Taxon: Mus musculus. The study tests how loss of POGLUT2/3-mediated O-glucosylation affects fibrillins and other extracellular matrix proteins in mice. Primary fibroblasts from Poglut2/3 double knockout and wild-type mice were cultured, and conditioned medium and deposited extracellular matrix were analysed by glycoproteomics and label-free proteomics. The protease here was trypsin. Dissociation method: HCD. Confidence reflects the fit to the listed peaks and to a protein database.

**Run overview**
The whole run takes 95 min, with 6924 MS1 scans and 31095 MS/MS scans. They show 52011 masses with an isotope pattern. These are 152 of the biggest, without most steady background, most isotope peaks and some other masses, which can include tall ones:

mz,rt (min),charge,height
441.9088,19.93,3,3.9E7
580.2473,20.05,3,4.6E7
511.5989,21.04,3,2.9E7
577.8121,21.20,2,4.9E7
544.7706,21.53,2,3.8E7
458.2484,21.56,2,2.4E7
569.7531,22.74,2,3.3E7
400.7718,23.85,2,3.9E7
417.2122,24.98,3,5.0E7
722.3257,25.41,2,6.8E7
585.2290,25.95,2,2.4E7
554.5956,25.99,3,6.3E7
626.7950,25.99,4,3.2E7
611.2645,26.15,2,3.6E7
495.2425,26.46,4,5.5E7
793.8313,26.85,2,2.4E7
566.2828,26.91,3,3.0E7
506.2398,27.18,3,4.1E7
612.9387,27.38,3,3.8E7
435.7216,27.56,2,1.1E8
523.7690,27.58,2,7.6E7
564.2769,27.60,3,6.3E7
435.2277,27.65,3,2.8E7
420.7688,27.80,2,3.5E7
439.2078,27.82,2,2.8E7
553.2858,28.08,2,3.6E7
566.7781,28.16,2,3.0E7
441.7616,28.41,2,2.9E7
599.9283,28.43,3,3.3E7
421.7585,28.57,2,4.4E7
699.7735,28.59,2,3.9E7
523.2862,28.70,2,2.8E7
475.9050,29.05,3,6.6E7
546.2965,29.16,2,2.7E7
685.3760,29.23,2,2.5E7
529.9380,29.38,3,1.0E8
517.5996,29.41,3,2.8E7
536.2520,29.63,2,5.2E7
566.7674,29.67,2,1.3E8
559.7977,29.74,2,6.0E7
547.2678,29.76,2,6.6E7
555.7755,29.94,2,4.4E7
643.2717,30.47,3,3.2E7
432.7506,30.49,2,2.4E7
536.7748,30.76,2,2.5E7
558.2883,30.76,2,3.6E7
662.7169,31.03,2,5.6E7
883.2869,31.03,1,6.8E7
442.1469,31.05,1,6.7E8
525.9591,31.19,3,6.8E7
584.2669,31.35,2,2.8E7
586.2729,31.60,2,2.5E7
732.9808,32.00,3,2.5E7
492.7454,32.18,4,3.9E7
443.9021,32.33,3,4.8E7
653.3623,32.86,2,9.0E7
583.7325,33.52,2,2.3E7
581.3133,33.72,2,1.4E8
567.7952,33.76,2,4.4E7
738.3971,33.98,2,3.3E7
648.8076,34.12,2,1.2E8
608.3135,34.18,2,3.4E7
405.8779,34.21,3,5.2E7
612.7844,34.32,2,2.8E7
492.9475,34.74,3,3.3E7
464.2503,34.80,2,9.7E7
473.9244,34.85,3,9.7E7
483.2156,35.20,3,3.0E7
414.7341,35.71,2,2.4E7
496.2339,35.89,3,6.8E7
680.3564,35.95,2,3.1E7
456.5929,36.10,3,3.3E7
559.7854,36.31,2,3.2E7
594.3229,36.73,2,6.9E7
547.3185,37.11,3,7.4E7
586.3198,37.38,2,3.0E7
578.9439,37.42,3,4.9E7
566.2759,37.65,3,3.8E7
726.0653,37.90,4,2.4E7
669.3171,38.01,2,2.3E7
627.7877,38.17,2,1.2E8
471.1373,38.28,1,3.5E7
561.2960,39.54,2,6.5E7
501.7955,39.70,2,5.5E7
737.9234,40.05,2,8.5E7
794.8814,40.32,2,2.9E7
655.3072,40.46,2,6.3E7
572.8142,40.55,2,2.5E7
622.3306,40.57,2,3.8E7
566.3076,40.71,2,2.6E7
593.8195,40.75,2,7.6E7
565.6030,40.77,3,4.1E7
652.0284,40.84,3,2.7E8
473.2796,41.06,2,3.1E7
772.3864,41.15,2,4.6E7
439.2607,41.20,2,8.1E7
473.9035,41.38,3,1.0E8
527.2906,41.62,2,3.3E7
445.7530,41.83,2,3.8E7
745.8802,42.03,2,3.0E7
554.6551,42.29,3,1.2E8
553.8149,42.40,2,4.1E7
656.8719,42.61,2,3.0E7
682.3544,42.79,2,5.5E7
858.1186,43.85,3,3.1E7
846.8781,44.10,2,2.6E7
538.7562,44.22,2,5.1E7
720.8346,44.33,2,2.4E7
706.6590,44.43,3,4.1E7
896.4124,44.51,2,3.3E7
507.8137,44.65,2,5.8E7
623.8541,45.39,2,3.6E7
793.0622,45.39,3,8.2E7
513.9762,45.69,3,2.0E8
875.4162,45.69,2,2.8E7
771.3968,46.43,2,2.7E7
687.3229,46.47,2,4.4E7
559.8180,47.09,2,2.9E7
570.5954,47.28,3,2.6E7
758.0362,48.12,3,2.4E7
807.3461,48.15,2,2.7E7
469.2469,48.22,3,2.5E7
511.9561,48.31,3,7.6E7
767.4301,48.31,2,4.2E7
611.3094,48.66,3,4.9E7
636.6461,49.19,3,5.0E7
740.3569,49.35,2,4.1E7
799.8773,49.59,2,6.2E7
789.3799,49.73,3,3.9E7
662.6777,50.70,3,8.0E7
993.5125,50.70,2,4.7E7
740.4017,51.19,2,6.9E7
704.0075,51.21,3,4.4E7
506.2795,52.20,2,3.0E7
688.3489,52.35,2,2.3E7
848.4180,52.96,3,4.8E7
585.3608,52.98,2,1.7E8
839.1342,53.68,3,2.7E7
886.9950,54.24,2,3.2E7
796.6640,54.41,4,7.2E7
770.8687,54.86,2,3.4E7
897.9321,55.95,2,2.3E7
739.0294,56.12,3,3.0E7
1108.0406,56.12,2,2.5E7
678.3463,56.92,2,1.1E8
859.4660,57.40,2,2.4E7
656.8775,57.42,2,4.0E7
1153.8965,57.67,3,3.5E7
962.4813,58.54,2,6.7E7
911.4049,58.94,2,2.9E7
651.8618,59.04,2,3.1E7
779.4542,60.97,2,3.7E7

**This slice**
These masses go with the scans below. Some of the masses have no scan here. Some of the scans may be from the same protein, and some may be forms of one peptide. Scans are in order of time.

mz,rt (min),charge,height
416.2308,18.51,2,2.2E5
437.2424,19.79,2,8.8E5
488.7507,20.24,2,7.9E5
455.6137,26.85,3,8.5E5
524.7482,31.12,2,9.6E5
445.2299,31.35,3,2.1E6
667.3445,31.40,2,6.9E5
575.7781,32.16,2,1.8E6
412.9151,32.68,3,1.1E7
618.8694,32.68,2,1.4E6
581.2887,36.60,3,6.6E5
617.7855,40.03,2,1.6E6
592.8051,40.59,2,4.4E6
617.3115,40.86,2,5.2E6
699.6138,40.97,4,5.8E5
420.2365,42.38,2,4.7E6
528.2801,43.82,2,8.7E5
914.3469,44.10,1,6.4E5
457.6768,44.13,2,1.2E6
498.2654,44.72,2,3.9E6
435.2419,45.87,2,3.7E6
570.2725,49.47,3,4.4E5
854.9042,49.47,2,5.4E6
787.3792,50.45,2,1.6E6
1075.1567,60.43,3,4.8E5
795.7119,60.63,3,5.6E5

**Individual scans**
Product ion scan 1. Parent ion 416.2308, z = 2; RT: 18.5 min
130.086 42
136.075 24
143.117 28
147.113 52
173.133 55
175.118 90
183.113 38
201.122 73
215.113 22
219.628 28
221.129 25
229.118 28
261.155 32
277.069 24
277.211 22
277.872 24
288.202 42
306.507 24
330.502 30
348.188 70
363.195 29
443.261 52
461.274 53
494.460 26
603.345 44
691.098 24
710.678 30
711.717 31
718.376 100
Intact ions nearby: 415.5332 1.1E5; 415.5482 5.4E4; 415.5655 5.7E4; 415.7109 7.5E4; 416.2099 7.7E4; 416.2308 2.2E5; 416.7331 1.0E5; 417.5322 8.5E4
First choice: IDAAISNK (99%)
Assignments:
- y7, 718.376
- a2, 201.122
- y3, 348.188
- y4, 461.274
- y1, 147.113
- y4-H2O, 443.261
- y6, 603.345
- y1-NH3, 130.086
- y2, 261.155
- b2, 229.118

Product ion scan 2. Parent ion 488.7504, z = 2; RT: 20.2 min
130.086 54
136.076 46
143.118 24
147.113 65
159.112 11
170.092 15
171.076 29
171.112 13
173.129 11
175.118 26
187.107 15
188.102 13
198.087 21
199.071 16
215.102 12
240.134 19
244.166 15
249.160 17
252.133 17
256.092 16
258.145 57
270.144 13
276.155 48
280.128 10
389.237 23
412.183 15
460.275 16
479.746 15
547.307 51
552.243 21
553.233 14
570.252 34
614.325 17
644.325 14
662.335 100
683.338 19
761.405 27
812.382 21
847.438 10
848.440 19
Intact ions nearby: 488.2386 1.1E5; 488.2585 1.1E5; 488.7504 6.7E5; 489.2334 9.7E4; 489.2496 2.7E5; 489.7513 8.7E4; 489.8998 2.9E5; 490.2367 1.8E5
First choice: QSVDSAIEK (99%)
Assignments:
- y6, 662.335
- y1, 147.113
- y2-H2O, 258.145
- y1-NH3, 130.086
- y5, 547.307
- y2, 276.155
- b6-H2O, 570.252
- y7, 761.405
- y3, 389.237
- b8-H2O, 812.382
- b2-H2O, 198.087
- b7-H2O, 683.338
- y8, 848.440
- y4, 460.275
- b2-NH3, 199.071
- b4-H2O, 412.183
- p-H2O++, 479.746
- internal SV, 187.107
- y6-H2O, 644.325
- a2, 188.102
- internal VD, 215.102
- internal SV-CO, 159.112

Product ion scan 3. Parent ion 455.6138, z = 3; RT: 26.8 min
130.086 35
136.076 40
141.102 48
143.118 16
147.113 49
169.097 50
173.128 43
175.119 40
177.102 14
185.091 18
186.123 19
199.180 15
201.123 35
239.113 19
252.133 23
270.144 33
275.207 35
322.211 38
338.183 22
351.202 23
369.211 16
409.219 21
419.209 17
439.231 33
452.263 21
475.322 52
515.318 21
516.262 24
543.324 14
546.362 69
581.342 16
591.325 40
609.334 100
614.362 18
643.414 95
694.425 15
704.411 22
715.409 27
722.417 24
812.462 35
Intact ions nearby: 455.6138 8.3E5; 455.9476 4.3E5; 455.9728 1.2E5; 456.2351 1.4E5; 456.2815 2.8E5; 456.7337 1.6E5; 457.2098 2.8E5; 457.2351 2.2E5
First choice: SIHTLGLPATVKK (99%)
Assignments:
- b6, 609.334
- y6, 643.414
- y5, 546.362
- y4, 475.322
- internal PA, 169.097
- y1, 147.113
- internal PA-CO, 141.102
- a2, 173.128
- b6-H2O, 591.325
- y6++, 322.211
- y1-NH3, 130.086
- b2, 201.123
- y2, 275.207
- internal PAT, 270.144
- b4, 439.231
- b7, 722.417
- internal PAT-H2O, 252.133
- b3, 338.183
- b7-H2O, 704.411
- internal HTLG, 409.219
- internal HT, 239.113
- a6, 581.342
- internal PATV, 369.211
- a7, 694.425

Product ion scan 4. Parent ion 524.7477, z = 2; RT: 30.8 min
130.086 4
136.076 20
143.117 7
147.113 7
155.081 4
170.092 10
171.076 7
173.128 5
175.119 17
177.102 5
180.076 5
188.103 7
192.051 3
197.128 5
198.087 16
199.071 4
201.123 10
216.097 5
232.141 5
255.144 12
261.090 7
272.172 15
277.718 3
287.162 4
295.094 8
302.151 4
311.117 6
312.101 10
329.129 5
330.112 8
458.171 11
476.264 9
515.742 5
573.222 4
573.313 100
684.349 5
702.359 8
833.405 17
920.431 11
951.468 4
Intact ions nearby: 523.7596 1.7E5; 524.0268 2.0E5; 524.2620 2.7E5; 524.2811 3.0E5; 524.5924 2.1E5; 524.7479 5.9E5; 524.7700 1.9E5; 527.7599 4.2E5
First choice: QSMEPGFPR (99%)
Assignments:
- y5, 573.313
- y1, 175.119
- y7, 833.405
- b2-H2O, 198.087
- y2, 272.172
- y2-NH3, 255.144
- y8, 920.431
- b4-H2O, 458.171
- y4, 476.264
- y6, 702.359
- b3-NH3, 330.112
- a2, 188.103
- internal ME, 261.090
- y6-H2O, 684.349
- p-H2O++, 515.742
- b2, 216.097
- b3-H2O, 329.129
- y5++, 287.162
- b2-NH3, 199.071
- internal PG, 155.081
- internal PGF, 302.151

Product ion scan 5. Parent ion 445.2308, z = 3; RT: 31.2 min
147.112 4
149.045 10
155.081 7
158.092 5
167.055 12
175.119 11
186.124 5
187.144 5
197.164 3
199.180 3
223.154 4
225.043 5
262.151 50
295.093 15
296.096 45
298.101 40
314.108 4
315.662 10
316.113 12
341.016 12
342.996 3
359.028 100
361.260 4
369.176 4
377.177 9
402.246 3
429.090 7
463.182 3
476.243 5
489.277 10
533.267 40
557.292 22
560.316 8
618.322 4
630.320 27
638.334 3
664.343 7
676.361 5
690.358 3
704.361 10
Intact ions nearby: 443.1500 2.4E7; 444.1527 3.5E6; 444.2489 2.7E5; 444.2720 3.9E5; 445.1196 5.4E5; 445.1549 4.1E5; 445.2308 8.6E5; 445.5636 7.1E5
First choice: KIAEDFPGVDSR (99%)
Assignments:
- y2, 262.151
- y5, 533.267
- internal AED-H2O, 298.101
- y6, 630.320
- b5, 557.292
- internal AED, 316.113
- y1, 175.119
- b6, 704.361
- y6++, 315.662
- y3, 377.177
- a6, 676.361
- y4, 476.243
- y1-NH3, 158.092
- internal PGVD, 369.176
- internal AEDF, 463.182

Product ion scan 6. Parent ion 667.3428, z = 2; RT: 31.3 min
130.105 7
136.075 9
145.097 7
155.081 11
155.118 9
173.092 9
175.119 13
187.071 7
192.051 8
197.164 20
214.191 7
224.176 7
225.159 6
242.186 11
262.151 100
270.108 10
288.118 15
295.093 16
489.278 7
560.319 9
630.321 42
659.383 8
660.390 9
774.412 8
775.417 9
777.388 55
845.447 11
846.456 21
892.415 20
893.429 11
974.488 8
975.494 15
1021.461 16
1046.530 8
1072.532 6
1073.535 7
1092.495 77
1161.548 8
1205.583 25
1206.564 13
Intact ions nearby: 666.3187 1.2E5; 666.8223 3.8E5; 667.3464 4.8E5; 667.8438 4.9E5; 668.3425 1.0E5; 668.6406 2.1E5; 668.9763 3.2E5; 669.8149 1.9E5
Same neutral mass as scan 5, in a different charge state and at about the same time. Recurring here: scan 5's y1, y2 and y6.
First choice: KIAEDFPGVDSR (99%)
Assignments:
- y2, 262.151
- y10, 1092.495
- y7, 777.388
- y6, 630.321
- y11, 1205.583
- y8, 892.415
- y9, 1021.461
- y1, 175.119
- b2, 242.186
- internal PG, 155.081
- b2-H2O, 224.176
- b10 13C, 1073.535
- a2, 214.191
- b2-NH3, 225.159
- b10, 1072.532
Probable second peptide in the scan: ATDAEADVASLNR [z=2] - b2 173.092, b3 288.118, y4 489.278, y5 560.319, y6 659.383, y7 774.412, y8 845.447, y9 974.488

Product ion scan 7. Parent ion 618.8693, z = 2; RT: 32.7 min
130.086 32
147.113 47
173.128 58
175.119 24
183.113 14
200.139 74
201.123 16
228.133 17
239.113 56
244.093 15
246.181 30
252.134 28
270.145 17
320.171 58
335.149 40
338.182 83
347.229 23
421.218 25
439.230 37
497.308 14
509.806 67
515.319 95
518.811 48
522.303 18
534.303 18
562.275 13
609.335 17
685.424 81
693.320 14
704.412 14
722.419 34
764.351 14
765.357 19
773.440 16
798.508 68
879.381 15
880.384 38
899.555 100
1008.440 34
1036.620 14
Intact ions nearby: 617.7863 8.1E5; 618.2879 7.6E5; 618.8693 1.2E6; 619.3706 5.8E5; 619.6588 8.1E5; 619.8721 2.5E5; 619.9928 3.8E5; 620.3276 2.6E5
Relative to scan 3, this peptide measures about 128.10 Da lighter. Shared peaks include that scan's b2, b3, b4, b6, b7 and y1. Moved by the same mass: scan 3's y4 to 347.229 (y3 here), y6 to 515.319 (y5 here).
First choice: SIHTLGLPATVK (99%)
Assignments:
- y9, 899.555
- y5, 515.319
- b3, 338.182
- y7, 685.424
- y8, 798.508
- y10-H2O++, 509.806
- b3-H2O, 320.171
- a2, 173.128
- internal HT, 239.113
- y10++, 518.811
- y1, 147.113
- b4, 439.230
- b7, 722.419
- y1-NH3, 130.086
- y2, 246.181
- internal PAT-H2O, 252.134
- b4-H2O, 421.218
- y3, 347.229
- b5-H2O, 534.303
- b6, 609.335
- internal PAT, 270.145
- b2, 201.123
- y10, 1036.620
- y5-H2O, 497.308
- b2-H2O, 183.113
- b7-H2O, 704.412
Probable second peptide in the scan: NLQDAMQVC[Carbamidomethyl]R [z=2] - y1 175.119, b2 228.133, y2 335.149, y4 562.275, y5 693.320, y6 764.351, y7 879.381

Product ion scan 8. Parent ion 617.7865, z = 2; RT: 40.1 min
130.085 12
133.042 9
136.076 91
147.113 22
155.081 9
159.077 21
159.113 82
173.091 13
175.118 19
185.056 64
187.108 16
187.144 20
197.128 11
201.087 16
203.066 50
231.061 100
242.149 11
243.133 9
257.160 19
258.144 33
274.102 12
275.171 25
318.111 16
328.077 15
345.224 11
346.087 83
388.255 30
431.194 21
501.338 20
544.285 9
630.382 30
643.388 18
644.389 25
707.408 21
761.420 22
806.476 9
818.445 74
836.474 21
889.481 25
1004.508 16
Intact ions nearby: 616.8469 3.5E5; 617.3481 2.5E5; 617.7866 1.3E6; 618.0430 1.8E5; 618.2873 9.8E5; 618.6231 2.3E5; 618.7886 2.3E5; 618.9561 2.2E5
First choice: DDDAGMELLQK (99%)
Assignments:
- b2, 231.061
- b3, 346.087
- y7, 818.445
- a2, 203.066
- y2-NH3, 258.144
- y5, 630.382
- y3, 388.255
- y8, 889.481
- y2, 275.171
- y6, 761.420
- y1, 147.113
- internal GMEL, 431.194
- y4, 501.338
- y2-H2O, 257.160
- internal GME, 318.111
- y9, 1004.508
- b3-H2O, 328.077
- y1-NH3, 130.085
- internal LQ, 242.149
- internal EL, 243.133

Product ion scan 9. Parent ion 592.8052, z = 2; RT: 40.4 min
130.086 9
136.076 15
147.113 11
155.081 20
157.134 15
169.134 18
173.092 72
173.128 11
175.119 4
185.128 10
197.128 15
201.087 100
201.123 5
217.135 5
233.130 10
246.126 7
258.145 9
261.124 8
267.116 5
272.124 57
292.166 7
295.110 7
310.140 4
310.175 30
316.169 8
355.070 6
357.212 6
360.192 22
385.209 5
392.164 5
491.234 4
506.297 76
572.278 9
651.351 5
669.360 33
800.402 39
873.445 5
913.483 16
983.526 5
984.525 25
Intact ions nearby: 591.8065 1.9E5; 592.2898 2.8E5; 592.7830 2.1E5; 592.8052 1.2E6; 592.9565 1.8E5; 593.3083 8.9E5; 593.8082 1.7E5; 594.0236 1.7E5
First choice: AEALMYPVYK (99%)
Assignments:
- b2, 201.087
- y4, 506.297
- a2, 173.092
- b3, 272.124
- y6, 800.402
- y5, 669.360
- y2, 310.175
- y8, 984.525
- internal YPV, 360.192
- internal PV-CO, 169.134
- y7, 913.483
- internal AL-CO, 157.134
- internal PV, 197.128
- Y immonium, 136.076
- y1, 147.113
- internal AL, 185.128
- internal YP-CO, 233.130
- y1-NH3, 130.086
- internal ALM, 316.169
- internal YP, 261.124
- internal MY, 295.110
- y2-H2O, 292.166
- a4, 357.212
- b4, 385.209
- internal MYP, 392.164
- internal MY-CO, 267.116
- internal MYPV, 491.234

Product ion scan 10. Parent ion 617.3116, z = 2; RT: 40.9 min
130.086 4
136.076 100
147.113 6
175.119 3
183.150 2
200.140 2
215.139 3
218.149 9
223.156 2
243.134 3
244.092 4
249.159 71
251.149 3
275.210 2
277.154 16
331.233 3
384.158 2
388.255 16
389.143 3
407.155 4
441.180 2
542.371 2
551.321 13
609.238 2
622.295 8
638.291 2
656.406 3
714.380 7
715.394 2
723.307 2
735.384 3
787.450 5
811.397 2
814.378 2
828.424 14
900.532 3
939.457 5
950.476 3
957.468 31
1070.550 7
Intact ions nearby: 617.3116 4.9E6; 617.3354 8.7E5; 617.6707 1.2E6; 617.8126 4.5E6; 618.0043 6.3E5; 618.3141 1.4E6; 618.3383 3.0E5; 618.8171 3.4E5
First choice: YLENYYGLAK (99%)
Assignments:
- Y immonium, 136.076
- a2, 249.159
- y8, 957.468
- b2, 277.154
- y4, 388.255
- y7, 828.424
- y5, 551.321
- y2, 218.149
- y6, 714.380
- y9, 1070.550
- y1, 147.113
- y8-H2O, 939.457
- internal EN, 244.092
- y1-NH3, 130.086
- internal ENY, 407.155
- y3, 331.233
- internal LE-CO, 215.139
- internal ENY-H2O, 389.143
- internal LE, 243.134
- y7-NH3, 811.397
- y2-H2O, 200.140
- internal YYG, 384.158
- internal NYY, 441.180
Probable second peptide in the scan: HLQGDALSQLMNGPIKK [z=3] - b2 251.149, y2 275.210, b6 622.295, y6 656.406, y7 787.450, y8 900.532

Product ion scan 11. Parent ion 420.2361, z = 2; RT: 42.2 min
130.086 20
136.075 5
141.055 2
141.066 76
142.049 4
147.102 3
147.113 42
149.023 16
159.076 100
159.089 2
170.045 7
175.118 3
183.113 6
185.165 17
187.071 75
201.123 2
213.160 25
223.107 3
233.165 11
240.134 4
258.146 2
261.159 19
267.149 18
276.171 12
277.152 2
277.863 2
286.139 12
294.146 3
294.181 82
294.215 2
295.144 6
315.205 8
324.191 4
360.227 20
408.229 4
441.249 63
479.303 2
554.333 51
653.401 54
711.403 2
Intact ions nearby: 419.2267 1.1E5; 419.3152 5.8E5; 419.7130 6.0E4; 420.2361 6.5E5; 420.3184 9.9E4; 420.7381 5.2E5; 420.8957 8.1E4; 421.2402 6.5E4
First choice: GEVLFFK (99%)
Assignments:
- a2, 159.076
- y2, 294.181
- b2, 187.071
- y3, 441.249
- y5, 653.401
- y4, 554.333
- y1, 147.113
- internal VL, 213.160
- internal VLF, 360.227
- y1-NH3, 130.086
- internal LF, 261.159
- internal FF-CO, 267.149
- internal VL-CO, 185.165
- b3, 286.139
- y2-H2O, 276.171
- internal LF-CO, 233.165
- internal FF, 295.144
- internal LFF, 408.229
- a3, 258.146
- y2-NH3, 277.152

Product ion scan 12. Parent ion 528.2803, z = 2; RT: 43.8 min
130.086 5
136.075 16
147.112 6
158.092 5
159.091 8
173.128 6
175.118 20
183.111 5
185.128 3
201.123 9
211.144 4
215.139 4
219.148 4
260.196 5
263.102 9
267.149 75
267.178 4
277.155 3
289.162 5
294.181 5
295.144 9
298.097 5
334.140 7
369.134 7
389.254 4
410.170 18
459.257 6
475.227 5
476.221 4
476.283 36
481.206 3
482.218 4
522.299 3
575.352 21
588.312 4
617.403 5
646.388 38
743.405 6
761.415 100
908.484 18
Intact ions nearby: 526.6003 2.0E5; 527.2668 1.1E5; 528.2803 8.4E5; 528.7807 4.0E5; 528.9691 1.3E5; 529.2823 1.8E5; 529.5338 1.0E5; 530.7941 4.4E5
First choice: FFDAVSTLR (99%)
Assignments:
- y7, 761.415
- a2, 267.149
- y6, 646.388
- y4, 476.283
- y5, 575.352
- y1, 175.118
- y8, 908.484
- b3, 410.170
- internal FD, 263.102
- b2, 295.144
- internal FDA, 334.140
- y7-H2O, 743.405
- y4-NH3, 459.257
- y1-NH3, 158.092
- y3, 389.254
- internal TL, 215.139
- b4, 481.206

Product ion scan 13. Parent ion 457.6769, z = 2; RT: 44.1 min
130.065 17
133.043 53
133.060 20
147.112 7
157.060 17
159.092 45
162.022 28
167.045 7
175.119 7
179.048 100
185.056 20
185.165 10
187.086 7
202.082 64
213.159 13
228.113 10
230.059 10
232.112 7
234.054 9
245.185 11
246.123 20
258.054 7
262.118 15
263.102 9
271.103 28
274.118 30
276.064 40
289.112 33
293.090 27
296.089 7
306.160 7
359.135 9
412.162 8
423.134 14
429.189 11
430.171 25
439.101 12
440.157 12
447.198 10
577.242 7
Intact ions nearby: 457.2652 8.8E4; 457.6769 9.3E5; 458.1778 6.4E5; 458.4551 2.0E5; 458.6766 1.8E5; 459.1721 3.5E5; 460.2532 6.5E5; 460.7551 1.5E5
First choice: SNSWFNC[Carbamidomethyl] (98%)
Assignments:
- y1, 179.048
- b2, 202.082
- C(cam) immonium, 133.043
- W immonium, 159.092
- y2-NH3, 276.064
- b3, 289.112
- internal SW, 274.118
- b3-H2O, 271.103
- y2, 293.090
- internal SW-CO, 246.123
- b2-NH3, 185.056
- internal FN, 262.118
- y3-NH3, 423.134
- y3, 440.157

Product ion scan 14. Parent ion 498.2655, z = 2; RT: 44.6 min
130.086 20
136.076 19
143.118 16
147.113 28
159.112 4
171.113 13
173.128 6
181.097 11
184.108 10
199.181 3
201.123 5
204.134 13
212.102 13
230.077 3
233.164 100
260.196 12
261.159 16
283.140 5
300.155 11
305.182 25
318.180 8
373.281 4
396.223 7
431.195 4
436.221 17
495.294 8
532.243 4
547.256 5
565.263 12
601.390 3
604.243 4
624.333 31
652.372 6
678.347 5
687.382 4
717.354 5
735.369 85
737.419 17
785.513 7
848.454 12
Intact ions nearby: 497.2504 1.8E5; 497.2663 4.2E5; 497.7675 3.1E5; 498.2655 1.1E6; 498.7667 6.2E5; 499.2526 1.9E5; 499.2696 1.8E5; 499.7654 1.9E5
First choice: FLGLEMTGK (99%)
Assignments:
- a2, 233.164
- y7, 735.369
- y1, 147.113
- y3, 305.182
- y1-NH3, 130.086
- y4, 436.221
- internal LG-CO, 143.118
- b2, 261.159
- y2, 204.134
- internal LG, 171.113
- y5, 565.263
- y8, 848.454
- internal GLE, 300.155
- b3, 318.180
- y6, 678.347
- y7-H2O, 717.354
- y5-H2O, 547.256
- internal GLEM, 431.195

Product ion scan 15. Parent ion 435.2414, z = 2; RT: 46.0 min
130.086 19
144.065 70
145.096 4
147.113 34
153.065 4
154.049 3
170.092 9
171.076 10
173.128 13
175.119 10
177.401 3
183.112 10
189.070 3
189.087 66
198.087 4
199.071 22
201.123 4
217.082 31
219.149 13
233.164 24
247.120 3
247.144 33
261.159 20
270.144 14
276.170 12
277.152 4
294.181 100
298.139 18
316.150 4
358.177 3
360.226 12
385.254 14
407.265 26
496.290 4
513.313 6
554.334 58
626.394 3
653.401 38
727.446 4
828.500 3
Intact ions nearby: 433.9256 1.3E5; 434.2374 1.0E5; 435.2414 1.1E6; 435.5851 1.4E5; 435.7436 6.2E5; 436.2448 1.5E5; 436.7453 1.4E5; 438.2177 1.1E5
First choice: DTVFIFK (99%)
Assignments:
- y2, 294.181
- a2, 189.087
- y4, 554.334
- y5, 653.401
- y1, 147.113
- internal VF, 247.144
- b2, 217.082
- y3, 407.265
- internal FI-CO, 233.164
- b2-H2O, 199.071
- internal FI, 261.159
- y1-NH3, 130.086
- b3-H2O, 298.139
- internal TV-CO, 173.128
- internal VF-CO, 219.149
- y2-H2O, 276.170
- internal VFI, 360.226
- internal TV-H2O, 183.112
- b3, 316.150
- internal TV, 201.123
- y2-NH3, 277.152

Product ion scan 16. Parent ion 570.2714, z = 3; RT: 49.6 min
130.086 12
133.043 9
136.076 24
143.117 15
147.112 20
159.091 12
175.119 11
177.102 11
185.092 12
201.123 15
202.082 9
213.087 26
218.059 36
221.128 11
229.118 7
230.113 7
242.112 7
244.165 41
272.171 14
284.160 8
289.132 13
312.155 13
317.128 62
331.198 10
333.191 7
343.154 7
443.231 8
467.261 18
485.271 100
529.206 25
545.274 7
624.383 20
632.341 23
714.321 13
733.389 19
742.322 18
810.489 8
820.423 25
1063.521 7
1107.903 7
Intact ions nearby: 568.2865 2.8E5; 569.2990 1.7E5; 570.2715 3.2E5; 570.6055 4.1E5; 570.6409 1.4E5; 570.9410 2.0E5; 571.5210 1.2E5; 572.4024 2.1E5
First choice: C[Carbamidomethyl]GVPDVGGFSTFPGSPK (99%)
Assignments:
- y5, 485.271
- b3, 317.128
- y2, 244.165
- b2, 218.059
- internal PD, 213.087
- y8, 820.423
- b5, 529.206
- y6, 632.341
- y1, 147.112
- y7, 733.389
- y5-H2O, 467.261
- b8, 742.322
- a8, 714.321
- a3, 289.132
- internal VPD, 312.155
- y1-NH3, 130.086
- internal SP, 185.092
- y3, 331.198
- a1, 133.043
- internal PGS, 242.112
- y11-H2O, 1063.521

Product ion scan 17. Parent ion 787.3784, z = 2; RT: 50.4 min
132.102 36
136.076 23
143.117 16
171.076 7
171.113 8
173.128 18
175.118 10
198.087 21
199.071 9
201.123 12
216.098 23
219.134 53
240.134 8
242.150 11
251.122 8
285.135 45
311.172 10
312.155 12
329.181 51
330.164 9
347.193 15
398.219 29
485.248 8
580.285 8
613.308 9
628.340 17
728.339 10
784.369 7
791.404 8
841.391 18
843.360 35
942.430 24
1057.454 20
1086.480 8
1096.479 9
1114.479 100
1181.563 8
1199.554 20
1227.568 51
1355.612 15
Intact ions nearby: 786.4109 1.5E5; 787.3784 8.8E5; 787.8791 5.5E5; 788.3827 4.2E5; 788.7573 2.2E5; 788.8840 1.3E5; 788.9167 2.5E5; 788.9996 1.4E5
First choice: FHLSQDDVDGIQSL (99%)
Assignments:
- b10, 1114.479
- y2, 219.134
- b11, 1227.568
- y3-H2O, 329.181
- b2, 285.135
- y1, 132.102
- b7, 843.360
- b3, 398.219
- b8, 942.430
- internal SQ, 216.098
- internal SQ-H2O, 198.087
- b9, 1057.454
- internal GI-CO, 143.117
- b12, 1355.612
- y3, 347.193
- y2-H2O, 201.123
- internal IQ, 242.150
- b6, 728.339
- y3-NH3, 330.164
- b5, 613.308
- b4, 485.248
- internal GI, 171.113
- a10, 1086.480

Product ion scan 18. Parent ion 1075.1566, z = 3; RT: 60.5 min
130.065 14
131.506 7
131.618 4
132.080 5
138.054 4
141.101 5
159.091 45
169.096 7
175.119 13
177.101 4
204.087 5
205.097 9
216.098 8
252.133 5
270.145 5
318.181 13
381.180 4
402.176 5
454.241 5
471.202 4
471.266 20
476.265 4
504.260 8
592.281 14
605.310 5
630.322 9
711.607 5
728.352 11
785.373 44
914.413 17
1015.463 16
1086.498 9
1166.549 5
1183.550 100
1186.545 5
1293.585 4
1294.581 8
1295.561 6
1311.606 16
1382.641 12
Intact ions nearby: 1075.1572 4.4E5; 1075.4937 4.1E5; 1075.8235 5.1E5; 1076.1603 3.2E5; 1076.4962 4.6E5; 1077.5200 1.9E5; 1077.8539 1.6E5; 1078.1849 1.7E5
First choice: GFIWTTGDQDTAFTNWAQPATEGPC[Carbamidomethyl]PAQR (99%)
Assignments:
- y11, 1183.550
- W immonium, 159.091
- y7, 785.373
- y4, 471.266
- y8, 914.413
- y12, 1311.606
- y9, 1015.463
- y11++, 592.281
- y1, 175.119
- b3, 318.181
- y13, 1382.641
- y6, 728.352
- y10, 1086.498
- b2, 205.097
- internal TN, 216.098
- b4, 504.260
- y12-NH3, 1294.581
- internal PA, 169.096
- internal PAT-H2O, 252.133
- internal PAT, 270.145
- b5, 605.310
- internal TNW, 402.176
- internal PA-CO, 141.101
- y4-NH3, 454.241
- a4, 476.265
- a2, 177.101
- b12, 1293.585

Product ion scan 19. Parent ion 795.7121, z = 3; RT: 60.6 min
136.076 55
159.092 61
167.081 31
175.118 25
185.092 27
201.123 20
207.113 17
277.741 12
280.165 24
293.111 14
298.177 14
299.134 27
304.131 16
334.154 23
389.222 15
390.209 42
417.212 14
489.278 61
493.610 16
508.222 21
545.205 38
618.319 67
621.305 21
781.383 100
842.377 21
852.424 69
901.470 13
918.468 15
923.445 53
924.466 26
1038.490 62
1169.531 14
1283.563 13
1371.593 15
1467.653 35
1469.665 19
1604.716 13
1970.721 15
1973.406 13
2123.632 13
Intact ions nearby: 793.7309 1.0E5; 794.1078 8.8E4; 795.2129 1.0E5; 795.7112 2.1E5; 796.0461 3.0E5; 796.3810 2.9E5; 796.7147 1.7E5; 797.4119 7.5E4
First choice: ISSFWPSLPSNMDAAYEVTNR (99%)
Assignments:
- y6, 781.383
- y7, 852.424
- y5, 618.319
- y9, 1038.490
- W immonium, 159.092
- y4, 489.278
- Y immonium, 136.076
- y8, 923.445
- y3, 390.209
- internal PSNMD, 545.205
- y13, 1467.653
- internal PS-H2O, 167.081
- internal PSN, 299.134
- internal PS, 185.092
- y1, 175.118
- internal PSL-H2O, 280.165
- internal FW, 334.154
- internal SSFW, 508.222
- b5, 621.305
- b2, 201.123
- b8, 918.468
- b4-H2O, 417.212
- internal PSL, 298.177
- internal YE, 293.111
- y10, 1169.531
- y11, 1283.563
- b15, 1604.716

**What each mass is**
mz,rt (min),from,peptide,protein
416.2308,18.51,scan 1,IDAAISNK,Mmp3
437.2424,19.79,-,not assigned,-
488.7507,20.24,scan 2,QSVDSAIEK,Mmp3 (or a close relative)
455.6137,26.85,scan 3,SIHTLGLPATVKK,Mmp3
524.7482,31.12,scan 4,QSMEPGFPR,Mmp3
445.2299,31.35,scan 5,KIAEDFPGVDSR,Mmp3
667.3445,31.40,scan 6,KIAEDFPGVDSR,Mmp3
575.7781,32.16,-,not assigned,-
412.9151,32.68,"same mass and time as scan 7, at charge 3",SIHTLGLPATVK,Mmp3
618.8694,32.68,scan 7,SIHTLGLPATVK,Mmp3
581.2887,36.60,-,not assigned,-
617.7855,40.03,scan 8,DDDAGMELLQK,Mmp3
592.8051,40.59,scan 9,AEALMYPVYK,Mmp3
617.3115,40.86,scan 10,YLENYYGLAK,Mmp3
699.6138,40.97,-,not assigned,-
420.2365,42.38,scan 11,GEVLFFK,Mmp3 (or a close relative)
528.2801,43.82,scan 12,FFDAVSTLR,Mmp3
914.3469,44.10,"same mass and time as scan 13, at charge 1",SNSWFNC[Carbamidomethyl],Mmp3
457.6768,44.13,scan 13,SNSWFNC[Carbamidomethyl],Mmp3
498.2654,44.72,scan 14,FLGLEMTGK,Mmp3 (or a close relative)
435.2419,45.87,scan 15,DTVFIFK,Mmp3
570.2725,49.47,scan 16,C[Carbamidomethyl]GVPDVGGFSTFPGSPK,Mmp3 (or a close relative)
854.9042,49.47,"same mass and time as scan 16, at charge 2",C[Carbamidomethyl]GVPDVGGFSTFPGSPK,Mmp3 (or a close relative)
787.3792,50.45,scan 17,FHLSQDDVDGIQSL,Mmp3
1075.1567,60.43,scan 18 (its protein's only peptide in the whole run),GFIWTTGDQDTAFTNWAQPATEGPC[Carbamidomethyl]PAQR,Cd248 (rests on one peptide)
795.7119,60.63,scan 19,ISSFWPSLPSNMDAAYEVTNR,Mmp3

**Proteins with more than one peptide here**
- Scans 1, 2, 3, 4, 5, 6, 7, 8, 9, 10, 11, 12, 13, 14, 15, 16, 17 and 19: 17 peptides of Stromelysin-1 (Mmp3, P28862). These scans cover residues 26-46, 70-78, 92-108, 128-136, 232-241, 249-262, 295-310, 329-356, 375-395, 416-436 and 471-477 of its 477 residues. 4 of the peptides could also come from a close relative.